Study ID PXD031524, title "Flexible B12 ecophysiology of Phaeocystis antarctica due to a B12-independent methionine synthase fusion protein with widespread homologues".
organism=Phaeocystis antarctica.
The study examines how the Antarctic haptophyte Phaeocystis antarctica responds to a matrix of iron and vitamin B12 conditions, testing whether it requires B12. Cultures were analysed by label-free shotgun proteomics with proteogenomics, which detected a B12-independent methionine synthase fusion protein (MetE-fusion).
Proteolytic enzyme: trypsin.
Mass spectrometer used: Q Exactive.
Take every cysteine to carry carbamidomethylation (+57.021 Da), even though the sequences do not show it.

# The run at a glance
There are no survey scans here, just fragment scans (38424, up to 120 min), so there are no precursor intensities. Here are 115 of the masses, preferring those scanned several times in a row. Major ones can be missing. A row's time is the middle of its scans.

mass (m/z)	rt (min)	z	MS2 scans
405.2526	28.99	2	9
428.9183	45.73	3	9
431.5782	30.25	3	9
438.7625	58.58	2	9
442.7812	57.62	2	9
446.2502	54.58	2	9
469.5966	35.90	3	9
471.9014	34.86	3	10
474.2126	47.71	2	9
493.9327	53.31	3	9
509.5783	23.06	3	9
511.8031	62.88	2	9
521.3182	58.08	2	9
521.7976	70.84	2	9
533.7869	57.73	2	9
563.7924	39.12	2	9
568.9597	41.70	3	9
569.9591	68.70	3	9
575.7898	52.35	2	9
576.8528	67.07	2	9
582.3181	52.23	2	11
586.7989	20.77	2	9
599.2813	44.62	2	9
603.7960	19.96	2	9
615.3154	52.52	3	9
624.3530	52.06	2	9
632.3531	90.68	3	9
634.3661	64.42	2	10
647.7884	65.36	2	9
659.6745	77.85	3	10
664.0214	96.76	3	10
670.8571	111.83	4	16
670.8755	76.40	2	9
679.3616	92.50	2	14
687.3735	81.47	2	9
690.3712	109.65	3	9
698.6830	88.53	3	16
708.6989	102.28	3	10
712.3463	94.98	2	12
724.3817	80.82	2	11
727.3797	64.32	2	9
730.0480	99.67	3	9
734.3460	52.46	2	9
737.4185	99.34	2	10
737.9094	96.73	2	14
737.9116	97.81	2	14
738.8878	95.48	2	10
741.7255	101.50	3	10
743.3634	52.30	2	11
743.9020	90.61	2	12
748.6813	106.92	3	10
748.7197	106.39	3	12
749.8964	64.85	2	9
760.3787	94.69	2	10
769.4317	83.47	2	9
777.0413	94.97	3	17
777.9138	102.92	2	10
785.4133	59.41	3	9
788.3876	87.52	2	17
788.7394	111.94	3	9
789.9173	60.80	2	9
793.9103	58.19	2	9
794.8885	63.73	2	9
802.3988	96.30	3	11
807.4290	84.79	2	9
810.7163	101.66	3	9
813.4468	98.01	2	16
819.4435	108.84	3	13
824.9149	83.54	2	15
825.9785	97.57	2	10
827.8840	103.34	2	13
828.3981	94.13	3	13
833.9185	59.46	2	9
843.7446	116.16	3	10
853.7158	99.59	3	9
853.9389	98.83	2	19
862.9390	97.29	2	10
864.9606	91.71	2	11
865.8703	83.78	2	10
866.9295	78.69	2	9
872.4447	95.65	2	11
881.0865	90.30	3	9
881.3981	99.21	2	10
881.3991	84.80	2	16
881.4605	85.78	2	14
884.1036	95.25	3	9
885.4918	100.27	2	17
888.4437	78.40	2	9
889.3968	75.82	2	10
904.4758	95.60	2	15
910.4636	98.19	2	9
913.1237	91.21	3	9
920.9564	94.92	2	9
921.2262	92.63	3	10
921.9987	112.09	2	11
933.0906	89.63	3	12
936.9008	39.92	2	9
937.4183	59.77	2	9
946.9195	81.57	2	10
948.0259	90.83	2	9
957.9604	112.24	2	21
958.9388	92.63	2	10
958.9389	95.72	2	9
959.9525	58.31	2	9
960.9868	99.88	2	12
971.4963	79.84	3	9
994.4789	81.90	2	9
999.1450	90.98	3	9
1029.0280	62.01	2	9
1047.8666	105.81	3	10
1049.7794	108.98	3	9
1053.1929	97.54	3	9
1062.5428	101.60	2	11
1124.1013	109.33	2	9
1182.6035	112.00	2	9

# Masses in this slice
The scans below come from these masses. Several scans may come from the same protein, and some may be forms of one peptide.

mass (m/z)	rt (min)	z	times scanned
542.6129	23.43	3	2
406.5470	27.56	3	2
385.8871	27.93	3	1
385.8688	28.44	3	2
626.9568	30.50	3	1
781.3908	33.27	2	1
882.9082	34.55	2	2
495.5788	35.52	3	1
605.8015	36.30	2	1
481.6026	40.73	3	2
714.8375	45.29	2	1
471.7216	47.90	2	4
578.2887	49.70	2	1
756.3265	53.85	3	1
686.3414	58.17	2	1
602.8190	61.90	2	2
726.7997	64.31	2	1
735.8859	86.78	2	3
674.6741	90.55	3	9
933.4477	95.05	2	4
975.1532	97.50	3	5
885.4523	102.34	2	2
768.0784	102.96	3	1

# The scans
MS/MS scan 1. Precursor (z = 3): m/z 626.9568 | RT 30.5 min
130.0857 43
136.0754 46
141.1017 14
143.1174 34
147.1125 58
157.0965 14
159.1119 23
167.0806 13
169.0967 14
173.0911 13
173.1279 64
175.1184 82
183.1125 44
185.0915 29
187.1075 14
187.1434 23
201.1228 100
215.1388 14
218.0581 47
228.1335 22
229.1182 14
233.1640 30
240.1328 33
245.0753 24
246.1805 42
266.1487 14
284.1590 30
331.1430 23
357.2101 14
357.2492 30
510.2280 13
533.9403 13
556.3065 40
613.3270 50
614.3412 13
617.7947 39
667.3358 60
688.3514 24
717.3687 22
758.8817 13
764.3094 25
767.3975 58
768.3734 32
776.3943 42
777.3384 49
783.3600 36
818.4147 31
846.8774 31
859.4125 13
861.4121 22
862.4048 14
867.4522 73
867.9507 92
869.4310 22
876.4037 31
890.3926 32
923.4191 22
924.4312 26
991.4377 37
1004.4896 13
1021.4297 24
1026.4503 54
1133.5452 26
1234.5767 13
Putative peptide: VSSDEEVEKVSQEEER 90%
Protein: Uncharacterized protein (PANT1444_LOCUS8815, A0A7S0EL18)
Fragment matches:
a_2+ 159.11
b_2-H2O+ 169.10
y_1+ 175.12
b_2+ 187.11
y_6+ 777.34
y_14++ 846.88
y_7+ 876.40
y_15++ 890.39
y_8+ 1004.49
y_9+ 1133.55

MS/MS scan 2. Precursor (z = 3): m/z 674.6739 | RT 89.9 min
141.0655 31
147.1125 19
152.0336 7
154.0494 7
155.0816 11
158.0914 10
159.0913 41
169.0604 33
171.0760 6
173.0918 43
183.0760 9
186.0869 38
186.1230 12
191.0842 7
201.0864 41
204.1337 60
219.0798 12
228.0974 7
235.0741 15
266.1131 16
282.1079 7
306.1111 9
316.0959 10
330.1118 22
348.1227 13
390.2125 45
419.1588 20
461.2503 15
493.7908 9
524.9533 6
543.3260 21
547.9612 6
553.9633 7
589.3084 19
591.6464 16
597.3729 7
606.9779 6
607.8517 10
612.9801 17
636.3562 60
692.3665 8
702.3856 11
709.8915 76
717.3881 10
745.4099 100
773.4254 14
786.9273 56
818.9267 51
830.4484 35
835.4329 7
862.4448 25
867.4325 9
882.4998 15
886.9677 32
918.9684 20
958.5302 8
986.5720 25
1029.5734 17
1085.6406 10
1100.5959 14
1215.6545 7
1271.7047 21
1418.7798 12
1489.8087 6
Putative peptide: no confident match

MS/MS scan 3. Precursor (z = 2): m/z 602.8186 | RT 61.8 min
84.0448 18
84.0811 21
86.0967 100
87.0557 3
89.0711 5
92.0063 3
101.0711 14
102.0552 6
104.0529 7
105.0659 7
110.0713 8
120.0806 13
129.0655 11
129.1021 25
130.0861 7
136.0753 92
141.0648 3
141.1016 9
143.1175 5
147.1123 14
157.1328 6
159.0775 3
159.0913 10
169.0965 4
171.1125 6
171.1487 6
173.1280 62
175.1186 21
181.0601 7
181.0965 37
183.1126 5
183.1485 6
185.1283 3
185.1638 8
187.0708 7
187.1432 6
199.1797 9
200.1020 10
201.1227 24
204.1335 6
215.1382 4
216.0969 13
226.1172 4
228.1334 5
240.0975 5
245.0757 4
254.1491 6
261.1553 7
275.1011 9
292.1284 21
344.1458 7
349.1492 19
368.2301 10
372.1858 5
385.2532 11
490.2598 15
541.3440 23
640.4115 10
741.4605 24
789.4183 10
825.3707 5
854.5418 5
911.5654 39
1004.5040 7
Putative peptide: SLSQWLTQNK 99%
Protein: Carbamoyl phosphate synthase ATP-binding domain-containing protein (PANT1444_LOCUS1868, A0A7S0DZ91)
Fragment matches:
imm Q-NH3 84.04
imm K-NH3 84.08
imm L/I 86.10
imm N 87.06
imm Q 101.07
y_1-H2O+ 129.10
y_1-NH3+ 130.09
y_1+ 147.11
imm W 159.09
a_2+ 173.13
b_2-H2O+ 183.11
b_2+ 201.12
y_2+ 261.16
y_3-NH3+ 372.19
y_4+ 490.26
y_6+ 789.42
y_8+ 1004.50
Probable co-eluting peptide: YQGLTVGVPLR (2+), giving y_1+ 175.12, b_2+ 292.13, b_3+ 349.15, y_3+ 385.25, y_5+ 541.34, y_6+ 640.41, y_7+ 741.46, y_8+ 854.54, y_9+ 911.57

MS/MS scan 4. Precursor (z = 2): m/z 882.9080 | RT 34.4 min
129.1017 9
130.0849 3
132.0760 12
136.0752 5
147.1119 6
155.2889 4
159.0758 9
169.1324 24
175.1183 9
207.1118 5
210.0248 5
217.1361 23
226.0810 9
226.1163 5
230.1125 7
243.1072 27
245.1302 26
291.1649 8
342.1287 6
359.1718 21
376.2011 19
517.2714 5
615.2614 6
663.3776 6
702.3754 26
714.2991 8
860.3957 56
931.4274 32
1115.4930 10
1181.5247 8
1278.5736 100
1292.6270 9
Putative peptide: LMNQPSYAPDETEAAK 90%
Protein: WW domain-containing protein (PANT1444_LOCUS17147, A0A7S0HW13)
Fragment matches:
y_1-H2O+ 129.10
y_1-NH3+ 130.08
imm Y 136.08
y_1+ 147.11
a_2+ 217.14
int QP 226.12
int NQ 243.11
b_2+ 245.13
int PDE 342.13
b_3+ 359.17
y_8+ 860.40
y_9+ 931.43
y_11+ 1181.52
y_12+ 1278.57

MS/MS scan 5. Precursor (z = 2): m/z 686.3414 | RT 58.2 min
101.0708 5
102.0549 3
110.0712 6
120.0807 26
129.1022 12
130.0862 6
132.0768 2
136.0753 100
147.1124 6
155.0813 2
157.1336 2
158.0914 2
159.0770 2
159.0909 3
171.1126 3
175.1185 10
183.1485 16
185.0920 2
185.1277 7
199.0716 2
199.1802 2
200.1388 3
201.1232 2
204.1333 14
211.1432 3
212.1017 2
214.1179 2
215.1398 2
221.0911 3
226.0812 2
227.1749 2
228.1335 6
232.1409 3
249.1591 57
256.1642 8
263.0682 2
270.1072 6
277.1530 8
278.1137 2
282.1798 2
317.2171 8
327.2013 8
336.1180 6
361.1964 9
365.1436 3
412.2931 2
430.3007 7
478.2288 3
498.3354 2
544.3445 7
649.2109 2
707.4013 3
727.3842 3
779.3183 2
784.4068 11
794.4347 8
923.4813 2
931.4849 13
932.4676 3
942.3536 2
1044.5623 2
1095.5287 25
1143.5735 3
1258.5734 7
Putative peptide: IYGDESYNLLGK 99%
Protein: Uncharacterized protein (PANT1444_LOCUS8815, A0A7S0EL18)
Fragment matches:
imm E 102.05
y_1-H2O+ 129.10
y_1-NH3+ 130.09
imm Y 136.08
y_1+ 147.11
int LG 171.11
int LL-CO 199.18
int NL-CO 200.14
y_2+ 204.13
int YG 221.09
int LL 227.17
int NL 228.13
a_2+ 249.16
b_2+ 277.15
int YN 278.11
y_3+ 317.22
int YGD 336.12
int SYN 365.14
y_4-H2O+ 412.29
y_4+ 430.30
int SYNL 478.23
y_5+ 544.34
y_6+ 707.40
y_7+ 794.43
y_8+ 923.48
y_10+ 1095.53

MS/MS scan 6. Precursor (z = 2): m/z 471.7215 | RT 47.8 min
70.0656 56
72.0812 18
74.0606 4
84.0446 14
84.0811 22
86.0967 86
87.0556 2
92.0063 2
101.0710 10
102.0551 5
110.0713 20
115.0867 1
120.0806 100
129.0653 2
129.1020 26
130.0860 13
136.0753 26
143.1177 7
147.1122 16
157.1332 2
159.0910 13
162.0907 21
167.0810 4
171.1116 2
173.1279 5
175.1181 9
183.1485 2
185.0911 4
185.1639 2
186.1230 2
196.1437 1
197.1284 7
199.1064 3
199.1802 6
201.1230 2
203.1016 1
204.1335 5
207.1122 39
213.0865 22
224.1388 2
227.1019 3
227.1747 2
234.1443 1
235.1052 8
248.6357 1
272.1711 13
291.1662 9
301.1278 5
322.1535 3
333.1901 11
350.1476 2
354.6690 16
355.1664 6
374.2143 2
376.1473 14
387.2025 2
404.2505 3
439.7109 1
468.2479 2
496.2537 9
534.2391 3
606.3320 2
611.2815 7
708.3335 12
Putative peptide: FSPDYWK 99%
Protein: Thioredoxin domain-containing protein (PANT1444_LOCUS19807, A0A7S0NEU8)
Fragment matches:
imm P 70.07
imm K-NH3 84.08
imm F 120.08
y_1-H2O+ 129.10
y_1-NH3+ 130.09
imm Y 136.08
y_1+ 147.11
imm W 159.09
int SP-H2O 167.08
int SP 185.09
a_2+ 207.11
int PD 213.09
b_2+ 235.11
int YW-CO 322.15
y_2+ 333.19
int YW 350.15
y_5++ 354.67
int PDY 376.15
y_3+ 496.25
y_4+ 611.28
y_5+ 708.33

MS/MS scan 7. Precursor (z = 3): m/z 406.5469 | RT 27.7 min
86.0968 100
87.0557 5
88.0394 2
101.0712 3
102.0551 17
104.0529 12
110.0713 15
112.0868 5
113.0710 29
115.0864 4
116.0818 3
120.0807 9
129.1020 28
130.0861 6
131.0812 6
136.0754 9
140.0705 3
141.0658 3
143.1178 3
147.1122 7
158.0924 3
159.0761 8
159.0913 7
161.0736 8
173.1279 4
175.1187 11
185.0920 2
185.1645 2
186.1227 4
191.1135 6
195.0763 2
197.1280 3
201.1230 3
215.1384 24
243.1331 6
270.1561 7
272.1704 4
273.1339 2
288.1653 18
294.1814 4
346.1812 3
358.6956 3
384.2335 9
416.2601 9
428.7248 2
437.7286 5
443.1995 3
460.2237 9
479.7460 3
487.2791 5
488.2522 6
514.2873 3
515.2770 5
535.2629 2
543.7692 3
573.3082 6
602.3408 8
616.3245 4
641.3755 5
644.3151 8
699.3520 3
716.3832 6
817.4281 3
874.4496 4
Putative peptide: RLNMEINNGR as its M+1 isotope 90%
Protein: Chlorophyll a-b binding protein, chloroplastic (PANT1444_LOCUS7748, A0A7S0EGL1)
Fragment matches:
imm L/I 86.10
imm N 87.06
imm E 102.06
imm M 104.05
imm R-NH3 112.09
y_1-NH3+ 158.09
y_1+ 175.12
y_3+ 346.18
b_3+ 384.23
y_4-NH3+ 443.20
y_4+ 460.22
a_4+ 487.28
b_4+ 515.28
y_5+ 573.31
a_5+ 616.32
b_5+ 644.32

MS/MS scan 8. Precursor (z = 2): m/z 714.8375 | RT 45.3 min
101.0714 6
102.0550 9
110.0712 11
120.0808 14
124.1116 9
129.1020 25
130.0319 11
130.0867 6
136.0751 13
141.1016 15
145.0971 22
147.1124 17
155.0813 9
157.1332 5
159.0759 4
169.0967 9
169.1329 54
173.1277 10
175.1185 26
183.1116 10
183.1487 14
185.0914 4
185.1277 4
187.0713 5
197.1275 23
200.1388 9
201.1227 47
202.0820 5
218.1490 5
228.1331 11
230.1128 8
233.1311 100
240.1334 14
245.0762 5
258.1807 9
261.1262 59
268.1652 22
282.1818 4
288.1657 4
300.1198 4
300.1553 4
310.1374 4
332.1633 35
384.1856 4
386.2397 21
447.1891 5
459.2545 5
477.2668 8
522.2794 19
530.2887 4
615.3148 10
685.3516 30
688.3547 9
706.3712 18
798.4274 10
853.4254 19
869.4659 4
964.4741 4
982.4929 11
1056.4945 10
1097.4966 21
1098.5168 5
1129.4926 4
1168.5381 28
Putative peptide: none found

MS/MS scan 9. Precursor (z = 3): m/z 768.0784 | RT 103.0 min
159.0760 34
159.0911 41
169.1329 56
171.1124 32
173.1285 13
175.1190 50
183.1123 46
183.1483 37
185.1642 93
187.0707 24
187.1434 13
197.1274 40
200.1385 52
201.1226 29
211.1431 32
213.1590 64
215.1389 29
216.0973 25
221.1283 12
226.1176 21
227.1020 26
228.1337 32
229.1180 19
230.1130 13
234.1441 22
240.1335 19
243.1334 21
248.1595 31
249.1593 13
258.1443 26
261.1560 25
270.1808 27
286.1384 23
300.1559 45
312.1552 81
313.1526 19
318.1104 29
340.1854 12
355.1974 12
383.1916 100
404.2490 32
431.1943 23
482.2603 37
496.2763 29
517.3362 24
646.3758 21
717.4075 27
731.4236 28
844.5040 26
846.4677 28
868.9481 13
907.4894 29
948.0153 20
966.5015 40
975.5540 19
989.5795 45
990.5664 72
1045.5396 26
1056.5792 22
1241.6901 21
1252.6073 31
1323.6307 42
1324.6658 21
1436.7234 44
Putative peptide: VLGTPVDAIIATEDREIFSQK 90%
Protein: Carbamoyl phosphate synthase ATP-binding domain-containing protein (PANT1444_LOCUS1868, A0A7S0DZ91)
Fragment matches:
a_2+ 185.16
b_2+ 213.16
y_2-NH3+ 258.14
b_3+ 270.18
int VDA 286.14
int DAI 300.16
int PVD 312.16
int GTPV 355.20
int PVDA 383.19
int PVDAI 496.28
y_7+ 907.49
y_17++ 966.50
y_19++ 1045.54
y_10+ 1252.61
y_11+ 1323.63
y_12+ 1436.72

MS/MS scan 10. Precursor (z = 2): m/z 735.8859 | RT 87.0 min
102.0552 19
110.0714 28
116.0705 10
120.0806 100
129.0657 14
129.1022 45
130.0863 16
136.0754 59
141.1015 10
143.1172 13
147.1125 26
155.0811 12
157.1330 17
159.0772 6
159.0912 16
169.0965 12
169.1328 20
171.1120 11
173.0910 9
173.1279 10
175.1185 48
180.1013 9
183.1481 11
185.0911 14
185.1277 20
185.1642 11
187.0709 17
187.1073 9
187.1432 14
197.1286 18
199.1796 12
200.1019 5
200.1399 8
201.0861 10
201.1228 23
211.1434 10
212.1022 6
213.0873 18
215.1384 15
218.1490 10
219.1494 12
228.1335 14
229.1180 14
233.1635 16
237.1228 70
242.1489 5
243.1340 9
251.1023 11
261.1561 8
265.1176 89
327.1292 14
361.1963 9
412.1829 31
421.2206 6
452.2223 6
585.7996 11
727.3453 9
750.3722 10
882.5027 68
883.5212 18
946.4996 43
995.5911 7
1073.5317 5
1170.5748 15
Putative peptide: TYFLPVTLDM(+15.99)VR 99%
Protein: Carbamoyl phosphate synthase ATP-binding domain-containing protein (PANT1444_LOCUS1868, A0A7S0DZ91)
Fragment matches:
imm F 120.08
imm Y 136.08
y_1+ 175.12
a_2+ 237.12
b_2+ 265.12
b_3+ 412.18
y_3+ 421.22
y_6+ 750.37
y_8-CH4SO+ 882.50
y_8+ 946.50
y_9-CH4SO+ 995.59

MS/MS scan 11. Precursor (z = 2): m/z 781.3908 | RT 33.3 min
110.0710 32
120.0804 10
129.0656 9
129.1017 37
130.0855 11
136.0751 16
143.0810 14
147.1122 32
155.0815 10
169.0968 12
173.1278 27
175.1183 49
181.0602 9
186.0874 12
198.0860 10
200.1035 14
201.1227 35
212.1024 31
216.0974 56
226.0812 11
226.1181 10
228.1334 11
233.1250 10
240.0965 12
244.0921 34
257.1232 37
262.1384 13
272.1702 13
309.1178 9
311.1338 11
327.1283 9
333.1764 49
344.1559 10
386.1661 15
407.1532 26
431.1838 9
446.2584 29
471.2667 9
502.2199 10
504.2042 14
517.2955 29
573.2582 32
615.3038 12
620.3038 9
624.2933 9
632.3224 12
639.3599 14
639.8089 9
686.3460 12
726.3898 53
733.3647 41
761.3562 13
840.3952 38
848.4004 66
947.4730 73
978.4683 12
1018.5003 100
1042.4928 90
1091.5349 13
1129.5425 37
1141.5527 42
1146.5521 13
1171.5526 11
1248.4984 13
Putative peptide: LSSQQAVDTDAIADK 99%
Protein: PPIase cyclophilin-type domain-containing protein (PANT1444_LOCUS15878, A0A7S0HQM2)
Fragment matches:
y_1-H2O+ 129.10
y_1-NH3+ 130.09
y_1+ 147.11
a_2+ 173.13
b_2+ 201.12
y_2+ 262.14
y_3+ 333.18
int SQQ 344.16
int SSQQ 431.18
y_4+ 446.26
y_5+ 517.30
b_6+ 615.30
y_6+ 632.32
y_7+ 733.36
y_8+ 848.40
y_9+ 947.47
y_10+ 1018.50
y_11-NH3+ 1129.54
y_11+ 1146.55

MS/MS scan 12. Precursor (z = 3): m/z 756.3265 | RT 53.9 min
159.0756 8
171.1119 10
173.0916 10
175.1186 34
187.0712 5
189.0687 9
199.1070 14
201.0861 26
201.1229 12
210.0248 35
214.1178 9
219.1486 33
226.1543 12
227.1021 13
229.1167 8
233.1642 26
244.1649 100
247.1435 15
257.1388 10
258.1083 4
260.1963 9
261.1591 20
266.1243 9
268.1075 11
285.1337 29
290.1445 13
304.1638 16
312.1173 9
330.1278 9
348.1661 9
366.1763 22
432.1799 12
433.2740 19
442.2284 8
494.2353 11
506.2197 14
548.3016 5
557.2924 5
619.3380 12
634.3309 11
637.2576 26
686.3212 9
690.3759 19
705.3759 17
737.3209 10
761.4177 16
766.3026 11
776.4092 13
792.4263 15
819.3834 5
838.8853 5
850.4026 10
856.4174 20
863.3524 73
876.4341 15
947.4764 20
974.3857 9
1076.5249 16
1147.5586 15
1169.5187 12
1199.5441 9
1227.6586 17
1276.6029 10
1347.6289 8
Putative peptide: MGTDDAAEEAEAEADAAADGTKK 99%
Protein: Uncharacterized protein (PANT1444_LOCUS8815, A0A7S0EL18)
Fragment matches:
b_2+ 189.07
y_4+ 433.27
y_5+ 548.30
y_6+ 619.34
y_7+ 690.38
y_8+ 761.42
y_17++ 838.89
y_9+ 876.43
y_10+ 947.48
y_11+ 1076.52
y_12+ 1147.56
y_13+ 1276.60
y_14+ 1347.63

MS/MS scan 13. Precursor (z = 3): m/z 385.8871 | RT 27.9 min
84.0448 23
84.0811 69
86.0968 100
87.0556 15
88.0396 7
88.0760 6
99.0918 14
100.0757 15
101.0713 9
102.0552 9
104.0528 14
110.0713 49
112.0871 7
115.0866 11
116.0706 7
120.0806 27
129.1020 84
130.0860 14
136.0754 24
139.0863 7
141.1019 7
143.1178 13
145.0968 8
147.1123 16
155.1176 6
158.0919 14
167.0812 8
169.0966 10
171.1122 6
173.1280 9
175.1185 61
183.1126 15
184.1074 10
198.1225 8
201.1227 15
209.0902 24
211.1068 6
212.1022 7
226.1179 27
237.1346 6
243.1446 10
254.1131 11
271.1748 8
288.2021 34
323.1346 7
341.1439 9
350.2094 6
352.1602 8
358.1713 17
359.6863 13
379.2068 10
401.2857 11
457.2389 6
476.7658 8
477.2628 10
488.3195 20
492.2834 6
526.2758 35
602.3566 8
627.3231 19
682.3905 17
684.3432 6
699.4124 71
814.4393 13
Putative peptide: VNKDPNSLLR 99%
Protein: peptidylprolyl isomerase (PANT1444_LOCUS7498, A0A7S0EE94)
Fragment matches:
imm K-NH3 84.08
imm L/I 86.10
imm N 87.06
imm D 88.04
imm R-NH3 112.09
y_1-NH3+ 158.09
y_1+ 175.12
y_2-NH3+ 271.17
y_2+ 288.20
y_6++ 350.21
int NKD 358.17
y_3+ 401.29
b_4+ 457.24
y_4+ 488.32
y_5+ 602.36
y_6-NH3+ 682.39
y_6+ 699.41
y_7+ 814.44

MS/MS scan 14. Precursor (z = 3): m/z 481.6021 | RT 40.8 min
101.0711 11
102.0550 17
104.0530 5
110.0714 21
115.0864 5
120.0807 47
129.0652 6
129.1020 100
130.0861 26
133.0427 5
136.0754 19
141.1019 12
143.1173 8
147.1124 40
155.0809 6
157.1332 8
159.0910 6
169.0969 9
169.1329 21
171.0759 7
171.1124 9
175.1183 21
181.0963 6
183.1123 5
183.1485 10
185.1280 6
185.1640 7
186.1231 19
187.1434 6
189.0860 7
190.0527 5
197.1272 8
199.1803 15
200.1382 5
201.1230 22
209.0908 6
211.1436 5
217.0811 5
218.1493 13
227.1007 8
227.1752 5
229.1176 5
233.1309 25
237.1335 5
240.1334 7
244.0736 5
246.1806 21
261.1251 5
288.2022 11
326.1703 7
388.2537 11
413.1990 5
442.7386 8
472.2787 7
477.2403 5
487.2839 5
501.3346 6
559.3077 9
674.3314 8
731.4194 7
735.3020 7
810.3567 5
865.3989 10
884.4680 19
Putative peptide: M(+15.99)LLGKPLDSPEVK 99%
Protein: Uncharacterized protein (PANT1444_LOCUS8815, A0A7S0EL18)
Fragment matches:
imm E 102.06
imm M 104.05
y_1-H2O+ 129.10
y_1-NH3+ 130.09
y_1+ 147.11
b_2-CH4SO+ 197.13
a_2+ 233.13
y_2+ 246.18
b_2+ 261.13
int PLD 326.17
int PLDS 413.20
y_8++ 442.74
y_4+ 472.28
y_5+ 559.31
y_6+ 674.33
y_8+ 884.47

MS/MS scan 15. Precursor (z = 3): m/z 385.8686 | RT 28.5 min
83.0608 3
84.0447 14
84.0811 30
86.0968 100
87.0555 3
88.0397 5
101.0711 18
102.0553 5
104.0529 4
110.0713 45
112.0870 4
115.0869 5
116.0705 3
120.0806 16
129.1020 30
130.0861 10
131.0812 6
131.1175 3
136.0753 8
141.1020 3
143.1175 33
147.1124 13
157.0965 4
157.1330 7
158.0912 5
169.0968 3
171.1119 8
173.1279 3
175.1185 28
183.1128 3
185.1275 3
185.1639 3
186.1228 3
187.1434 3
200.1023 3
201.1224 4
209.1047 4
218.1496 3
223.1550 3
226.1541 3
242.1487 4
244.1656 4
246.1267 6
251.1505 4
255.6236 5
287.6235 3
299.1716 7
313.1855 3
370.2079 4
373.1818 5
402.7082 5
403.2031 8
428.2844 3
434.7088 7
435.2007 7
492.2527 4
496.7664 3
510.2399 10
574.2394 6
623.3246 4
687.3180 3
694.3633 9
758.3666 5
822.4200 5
Putative peptide: VGIQALHM(+15.99)DR 99%
Protein: Uncharacterized protein (PANT1444_LOCUS8815, A0A7S0EL18)
Fragment matches:
imm Q-NH3 84.04
imm L/I 86.10
imm D 88.04
imm Q 101.07
imm M 104.05
imm H 110.07
imm R-NH3 112.09
a_2+ 129.10
int GI-CO 143.12
b_2+ 157.10
int AL-CO 157.13
y_1-NH3+ 158.09
int GI 171.11
y_1+ 175.12
int AL 185.13
int QA 200.10
int LH-CO 223.16
int IQ 242.15
int LH 251.15
y_4-CH4SO++ 255.62
y_4++ 287.62
int GIQ 299.17
int IQA 313.19
int GIQA 370.21
y_3-CH4SO+ 373.18
y_7-H2O++ 434.71
y_7-NH3++ 435.20
y_4-CH4SO+ 510.24
y_4+ 574.24
y_5-CH4SO+ 623.32
y_5+ 687.32
y_6-CH4SO+ 694.36
y_6+ 758.37
y_7-CH4SO+ 822.42

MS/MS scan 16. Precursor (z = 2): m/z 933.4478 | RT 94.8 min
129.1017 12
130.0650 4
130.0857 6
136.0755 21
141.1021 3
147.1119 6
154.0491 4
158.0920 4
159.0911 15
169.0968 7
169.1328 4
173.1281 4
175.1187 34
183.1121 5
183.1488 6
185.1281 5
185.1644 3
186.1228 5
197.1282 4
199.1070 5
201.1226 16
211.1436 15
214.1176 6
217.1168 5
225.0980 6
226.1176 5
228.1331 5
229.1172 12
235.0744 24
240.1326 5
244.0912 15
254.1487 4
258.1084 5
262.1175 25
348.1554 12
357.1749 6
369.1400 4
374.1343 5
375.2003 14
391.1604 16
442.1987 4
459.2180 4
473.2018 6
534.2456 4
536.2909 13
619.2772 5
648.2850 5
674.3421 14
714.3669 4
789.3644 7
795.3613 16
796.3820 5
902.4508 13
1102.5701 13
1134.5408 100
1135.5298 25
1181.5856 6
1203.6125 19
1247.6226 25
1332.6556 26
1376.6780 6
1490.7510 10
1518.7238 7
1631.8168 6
Putative peptide: EVFNELPLEFASEADR 90%
Protein: Putative ABC transporter (ycf24, G9FI48)
Fragment matches:
y_1-NH3+ 158.09
y_1+ 175.12
a_2+ 201.12
b_2+ 229.12
int EFA 348.16
int NEL 357.17
int FNE 391.16
b_4-NH3+ 473.20
b_5+ 619.28
y_6+ 648.29
y_7+ 795.36
y_10+ 1134.54
y_11+ 1247.62
b_12+ 1376.68

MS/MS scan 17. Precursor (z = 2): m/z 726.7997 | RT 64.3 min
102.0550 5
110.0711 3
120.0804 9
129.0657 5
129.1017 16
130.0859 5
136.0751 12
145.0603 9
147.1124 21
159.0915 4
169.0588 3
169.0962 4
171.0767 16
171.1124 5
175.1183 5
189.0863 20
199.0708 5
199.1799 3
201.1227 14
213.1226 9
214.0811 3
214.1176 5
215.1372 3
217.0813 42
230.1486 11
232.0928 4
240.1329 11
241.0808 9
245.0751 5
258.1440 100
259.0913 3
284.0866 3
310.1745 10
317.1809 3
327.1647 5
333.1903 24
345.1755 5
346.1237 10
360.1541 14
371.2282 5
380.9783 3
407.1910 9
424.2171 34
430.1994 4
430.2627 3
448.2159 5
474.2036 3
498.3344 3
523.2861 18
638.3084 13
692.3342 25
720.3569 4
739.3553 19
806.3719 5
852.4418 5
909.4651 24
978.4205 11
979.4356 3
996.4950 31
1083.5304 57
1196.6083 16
Putative peptide: TDEEGDNPFDWK 99%
Protein: Thioredoxin domain-containing protein (PANT1444_LOCUS19807, A0A7S0NEU8)
Fragment matches:
imm E 102.06
imm F 120.08
y_1-H2O+ 129.10
y_1-NH3+ 130.09
y_1+ 147.11
imm W 159.09
a_2+ 189.09
b_2-H2O+ 199.07
b_2+ 217.08
y_2+ 333.19
b_3+ 346.12
int PFD 360.15
y_3-H2O+ 430.20
y_3+ 448.22
y_5+ 692.33
y_6+ 806.37
y_8+ 978.42
Probable co-eluting peptide: SGLLSSGLTDVNYK (2+), giving b_2+ 145.06, b_3+ 258.14, y_2+ 310.17, b_4+ 371.23, y_3+ 424.22, y_4+ 523.29, y_5+ 638.31, y_6+ 739.36, y_7+ 852.44, y_8+ 909.47, y_9+ 996.50, y_10+ 1083.53, y_11+ 1196.61

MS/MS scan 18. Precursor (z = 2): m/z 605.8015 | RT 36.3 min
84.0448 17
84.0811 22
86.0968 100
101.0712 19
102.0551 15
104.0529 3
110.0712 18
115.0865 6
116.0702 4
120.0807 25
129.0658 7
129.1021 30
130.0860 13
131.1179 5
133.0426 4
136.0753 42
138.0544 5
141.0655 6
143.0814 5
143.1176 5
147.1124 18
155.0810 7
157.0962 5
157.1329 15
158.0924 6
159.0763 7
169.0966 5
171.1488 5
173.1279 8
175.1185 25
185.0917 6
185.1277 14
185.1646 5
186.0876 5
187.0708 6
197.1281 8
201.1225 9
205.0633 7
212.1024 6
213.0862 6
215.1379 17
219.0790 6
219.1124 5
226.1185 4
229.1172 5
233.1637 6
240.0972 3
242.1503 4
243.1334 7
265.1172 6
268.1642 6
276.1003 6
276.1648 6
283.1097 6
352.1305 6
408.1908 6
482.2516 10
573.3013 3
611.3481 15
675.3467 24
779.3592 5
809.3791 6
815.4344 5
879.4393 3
Putative peptide: IAM(+15.99)GFPAVNM(+15.99)K 99%
Protein: Carbamoyl phosphate synthase ATP-binding domain-containing protein (PANT1444_LOCUS1868, A0A7S0DZ91)
Fragment matches:
imm K-NH3 84.08
imm L/I 86.10
imm M 104.05
imm F 120.08
y_1-H2O+ 129.10
y_1-NH3+ 130.09
y_1+ 147.11
a_2+ 157.13
b_2+ 185.13
b_3-CH4SO+ 268.16
int AM(+15.99)G 276.10
int M(+15.99)GF 352.13
y_3+ 408.19
y_6-CH4SO+ 611.35
y_6+ 675.35
y_8-CH4SO+ 815.43
y_8+ 879.44

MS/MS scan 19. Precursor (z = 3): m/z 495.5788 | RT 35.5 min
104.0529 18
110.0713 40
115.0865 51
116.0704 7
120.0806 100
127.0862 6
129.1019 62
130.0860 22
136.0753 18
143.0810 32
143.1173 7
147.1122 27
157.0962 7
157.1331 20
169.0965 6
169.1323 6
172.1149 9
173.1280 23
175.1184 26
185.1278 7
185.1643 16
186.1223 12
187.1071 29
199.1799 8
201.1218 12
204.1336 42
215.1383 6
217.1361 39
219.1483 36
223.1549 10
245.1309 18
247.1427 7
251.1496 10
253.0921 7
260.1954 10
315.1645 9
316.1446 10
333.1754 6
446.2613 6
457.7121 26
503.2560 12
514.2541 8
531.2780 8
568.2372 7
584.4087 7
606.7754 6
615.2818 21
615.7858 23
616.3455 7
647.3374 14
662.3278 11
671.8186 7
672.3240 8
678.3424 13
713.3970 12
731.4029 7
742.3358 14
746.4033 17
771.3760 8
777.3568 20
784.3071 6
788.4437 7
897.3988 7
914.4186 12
Putative peptide: AAISDLHDSELEGK 99%
Protein: RRM domain-containing protein (PANT1444_LOCUS2575, A0A7S0E1J8)
Fragment matches:
imm H 110.07
a_2+ 115.09
y_1-H2O+ 129.10
y_1-NH3+ 130.09
b_2+ 143.08
y_1+ 147.11
y_2-H2O+ 186.12
y_2-NH3+ 187.11
y_2+ 204.13
y_3-H2O+ 315.16
y_3+ 333.18
y_4+ 446.26
y_8++ 457.71
y_9++ 514.25
y_11-NH3++ 606.78
y_11++ 615.28
y_11++ 13C 615.79
y_6+ 662.33
y_12++ 671.82
y_12++ 13C 672.32
y_7+ 777.36
y_8-NH3+ 897.40
y_8+ 914.42

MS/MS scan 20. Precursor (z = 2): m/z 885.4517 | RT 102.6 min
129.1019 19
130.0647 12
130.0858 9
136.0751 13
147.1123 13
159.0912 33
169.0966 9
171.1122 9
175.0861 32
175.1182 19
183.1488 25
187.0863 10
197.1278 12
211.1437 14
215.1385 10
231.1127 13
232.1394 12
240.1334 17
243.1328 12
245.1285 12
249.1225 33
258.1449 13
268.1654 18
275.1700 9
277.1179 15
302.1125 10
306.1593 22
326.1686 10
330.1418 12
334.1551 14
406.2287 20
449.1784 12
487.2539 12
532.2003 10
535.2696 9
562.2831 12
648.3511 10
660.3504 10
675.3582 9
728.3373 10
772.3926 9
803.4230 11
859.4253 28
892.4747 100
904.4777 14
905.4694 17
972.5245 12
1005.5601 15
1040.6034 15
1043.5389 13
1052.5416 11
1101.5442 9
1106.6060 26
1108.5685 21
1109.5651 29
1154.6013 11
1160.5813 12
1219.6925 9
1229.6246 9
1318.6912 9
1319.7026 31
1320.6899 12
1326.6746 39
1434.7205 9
Putative peptide: GISWPWAISGGPLTDGR 99%
Protein: Chlorophyll a-b binding protein, chloroplastic (PANT1444_LOCUS7748, A0A7S0EGL1)
Fragment matches:
imm W 159.09
b_2+ 171.11
y_1+ 175.12
y_2+ 232.14
b_3-H2O+ 240.13
b_3+ 258.14
int GPL 268.17
y_3-NH3+ 330.14
y_8+ 772.39
y_9+ 859.43
y_11+ 1043.54
y_12+ 1229.62
y_13+ 1326.67

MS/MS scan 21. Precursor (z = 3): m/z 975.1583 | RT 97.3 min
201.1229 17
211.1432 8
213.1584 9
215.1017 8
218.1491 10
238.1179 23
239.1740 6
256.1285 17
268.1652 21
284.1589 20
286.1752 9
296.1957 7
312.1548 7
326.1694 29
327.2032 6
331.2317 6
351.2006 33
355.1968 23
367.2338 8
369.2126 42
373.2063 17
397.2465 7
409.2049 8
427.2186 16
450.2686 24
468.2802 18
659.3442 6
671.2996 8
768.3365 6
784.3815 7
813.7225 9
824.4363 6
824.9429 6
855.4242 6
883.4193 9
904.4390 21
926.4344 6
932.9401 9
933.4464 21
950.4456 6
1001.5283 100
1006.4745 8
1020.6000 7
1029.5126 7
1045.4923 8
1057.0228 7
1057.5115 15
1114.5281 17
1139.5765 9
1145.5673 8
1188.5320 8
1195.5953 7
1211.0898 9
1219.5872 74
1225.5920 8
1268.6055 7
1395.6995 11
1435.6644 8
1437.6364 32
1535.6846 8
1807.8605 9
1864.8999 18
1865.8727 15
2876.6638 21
Putative peptide: IATTVPLDTFGPWEEAGHPPEAEFIAK 90%
Protein: Uncharacterized protein (PANT1444_LOCUS17507, A0A7S0NB29)
Fragment matches:
y_2-NH3+ 201.12
int PL 211.14
y_2+ 218.15
b_3-H2O+ 268.17
b_3+ 286.18
int PLD 326.17
y_3+ 331.23
b_4-H2O+ 369.21
int ATTV 373.21
int PLDT 427.22
b_5-H2O+ 468.28
int PPEAEF 671.30
y_16++ 904.44
y_17++ 932.94
y_9+ 1001.53
y_18++ 1006.47
y_19++ 1057.02
y_20++ 1114.53
y_11+ 1195.60
y_22-NH3++ 1211.09
y_22++ 1219.59
y_13+ 1395.70
y_16+ 1807.86
y_17+ 1864.90

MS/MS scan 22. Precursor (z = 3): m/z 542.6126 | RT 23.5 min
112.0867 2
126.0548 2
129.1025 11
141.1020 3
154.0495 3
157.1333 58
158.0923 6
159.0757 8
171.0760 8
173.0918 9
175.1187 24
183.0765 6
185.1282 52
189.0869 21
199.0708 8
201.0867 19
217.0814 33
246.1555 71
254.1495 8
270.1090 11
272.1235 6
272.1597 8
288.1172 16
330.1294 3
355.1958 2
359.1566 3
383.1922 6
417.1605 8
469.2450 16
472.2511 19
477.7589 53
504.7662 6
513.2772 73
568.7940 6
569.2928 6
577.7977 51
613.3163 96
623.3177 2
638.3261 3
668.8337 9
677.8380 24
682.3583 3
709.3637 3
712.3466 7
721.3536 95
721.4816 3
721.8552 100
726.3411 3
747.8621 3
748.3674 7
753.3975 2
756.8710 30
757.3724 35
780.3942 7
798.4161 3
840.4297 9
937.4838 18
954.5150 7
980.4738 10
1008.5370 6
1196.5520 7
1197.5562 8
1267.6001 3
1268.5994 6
Putative peptide: LASEAEAPSAARPEAR 99%
Protein: SHSP domain-containing protein (PANT1444_LOCUS9508, A0A7S0HMY2)
Fragment matches:
imm R-NH3 112.09
a_2+ 157.13
y_1-NH3+ 158.09
int AS 159.08
int EA-CO 173.09
y_1+ 175.12
int EA-H2O 183.08
b_2+ 185.13
int SE-CO 189.09
int SE-H2O 199.07
int EA 201.09
int SE 217.08
y_2+ 246.16
b_3-H2O+ 254.15
int ASE-H2O 270.11
int AEA 272.12
b_3+ 272.16
int ASE 288.12
int EAE 330.13
int ASEA 359.16
b_4-H2O+ 383.19
int SEAE 417.16
y_9-NH3++ 469.25
y_4+ 472.25
y_9++ 477.76
y_10-NH3++ 504.77
y_10++ 513.28
b_12++ 577.80
y_12++ 613.32
y_13-H2O++ 668.83
y_13++ 677.84
y_6-NH3+ 682.36
y_14-H2O++ 712.35
y_14++ 721.35
y_14++ 13C 721.86
y_15-H2O++ 747.86
y_7-NH3+ 753.40
y_15++ 756.87
y_15++ 13C 757.37
y_8-NH3+ 840.43
y_9-NH3+ 937.48
y_9+ 954.52
b_11-H2O+ 980.47

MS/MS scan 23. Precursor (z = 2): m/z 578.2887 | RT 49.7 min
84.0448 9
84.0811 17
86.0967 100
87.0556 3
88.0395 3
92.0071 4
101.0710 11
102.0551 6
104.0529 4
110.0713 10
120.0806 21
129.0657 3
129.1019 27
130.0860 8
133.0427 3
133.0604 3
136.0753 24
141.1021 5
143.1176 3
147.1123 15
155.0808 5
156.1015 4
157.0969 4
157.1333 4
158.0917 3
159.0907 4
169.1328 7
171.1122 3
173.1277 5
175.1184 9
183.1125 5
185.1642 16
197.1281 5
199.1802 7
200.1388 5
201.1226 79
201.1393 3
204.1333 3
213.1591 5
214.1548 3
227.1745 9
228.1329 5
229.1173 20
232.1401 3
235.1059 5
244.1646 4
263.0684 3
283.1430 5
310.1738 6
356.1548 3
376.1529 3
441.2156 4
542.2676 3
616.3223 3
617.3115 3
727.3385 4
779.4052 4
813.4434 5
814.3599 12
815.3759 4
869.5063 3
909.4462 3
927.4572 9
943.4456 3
Putative peptide: DILSANTMYK 99%
Protein: Uncharacterized protein (PANT1444_LOCUS8815, A0A7S0EL18)
Fragment matches:
imm K-NH3 84.08
imm L/I 86.10
imm N 87.06
a_1+ 88.04
imm M 104.05
y_1-H2O+ 129.10
y_1-NH3+ 130.09
imm Y 136.08
y_1+ 147.11
int IL-CO 199.18
a_2+ 201.12
int IL 227.17
b_2+ 229.12
y_2+ 310.17
y_3+ 441.22
y_4+ 542.27
y_6+ 727.34
y_8-H2O+ 909.45
y_8+ 927.46

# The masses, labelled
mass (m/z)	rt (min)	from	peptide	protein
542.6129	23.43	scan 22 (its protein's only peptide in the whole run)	LASEAEAPSAARPEAR	SHSP domain-containing protein (A0A7S0HMY2) (rests on one peptide)
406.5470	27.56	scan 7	RLNMEINNGR as its M+1 isotope	Chlorophyll a-b binding protein, chloroplastic (A0A7S0EGL1)
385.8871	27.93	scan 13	VNKDPNSLLR	peptidylprolyl isomerase (A0A7S0EE94)
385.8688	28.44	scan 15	VGIQALHM(+15.99)DR	Uncharacterized protein (A0A7S0EL18)
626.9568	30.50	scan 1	VSSDEEVEKVSQEEER	Uncharacterized protein (A0A7S0EL18)
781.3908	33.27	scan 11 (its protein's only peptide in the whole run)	LSSQQAVDTDAIADK	PPIase cyclophilin-type domain-containing protein (A0A7S0HQM2) (rests on one peptide)
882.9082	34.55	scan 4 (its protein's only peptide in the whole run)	LMNQPSYAPDETEAAK	WW domain-containing protein (A0A7S0HW13) (rests on one peptide)
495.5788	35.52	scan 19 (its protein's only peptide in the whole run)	AAISDLHDSELEGK	RRM domain-containing protein (A0A7S0E1J8) (rests on one peptide)
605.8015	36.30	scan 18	IAM(+15.99)GFPAVNM(+15.99)K	Carbamoyl phosphate synthase ATP-binding domain-containing protein (A0A7S0DZ91)
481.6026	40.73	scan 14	M(+15.99)LLGKPLDSPEVK	Uncharacterized protein (A0A7S0EL18)
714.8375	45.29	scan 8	unassigned	-
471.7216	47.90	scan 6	FSPDYWK	Thioredoxin domain-containing protein (A0A7S0NEU8)
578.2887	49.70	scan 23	DILSANTMYK	Uncharacterized protein (A0A7S0EL18)
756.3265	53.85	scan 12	MGTDDAAEEAEAEADAAADGTKK	Uncharacterized protein (A0A7S0EL18)
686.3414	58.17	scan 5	IYGDESYNLLGK	Uncharacterized protein (A0A7S0EL18)
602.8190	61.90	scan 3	SLSQWLTQNK	Carbamoyl phosphate synthase ATP-binding domain-containing protein (A0A7S0DZ91)
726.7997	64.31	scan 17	TDEEGDNPFDWK	Thioredoxin domain-containing protein (A0A7S0NEU8)
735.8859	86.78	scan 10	TYFLPVTLDM(+15.99)VR	Carbamoyl phosphate synthase ATP-binding domain-containing protein (A0A7S0DZ91)
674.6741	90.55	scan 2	unassigned	-
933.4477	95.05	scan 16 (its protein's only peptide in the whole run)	EVFNELPLEFASEADR	ycf24 (rests on one peptide)
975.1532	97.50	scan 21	IATTVPLDTFGPWEEAGHPPEAEFIAK	Uncharacterized protein (A0A7S0NB29)
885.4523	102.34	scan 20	GISWPWAISGGPLTDGR	Chlorophyll a-b binding protein, chloroplastic (A0A7S0EGL1)
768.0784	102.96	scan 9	VLGTPVDAIIATEDREIFSQK	Carbamoyl phosphate synthase ATP-binding domain-containing protein (A0A7S0DZ91)

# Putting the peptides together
- Scans 1, 5, 12, 14, 15 and 23: 6 peptides of Uncharacterized protein (PANT1444_LOCUS8815, A0A7S0EL18). These scans cover residues 63-74, 85-97, 301-320, 434-456 and 693-708 of its 720 residues.
- Scans 3, 9, 10 and 18: 4 peptides of Carbamoyl phosphate synthase ATP-binding domain-containing protein (PANT1444_LOCUS1868, A0A7S0DZ91). These scans cover residues 130-139, 481-492, 532-552 and 560-570 of its 606 residues.
- Scans 6 and 17: 2 peptides of Thioredoxin domain-containing protein (PANT1444_LOCUS19807, A0A7S0NEU8). These scans cover residues 36-47 and 124-130 of its 144 residues.
- Scans 7 and 20: 2 peptides of Chlorophyll a-b binding protein, chloroplastic (PANT1444_LOCUS7748, A0A7S0EGL1). These scans cover residues 195-211 and 316-325 of its 363 residues.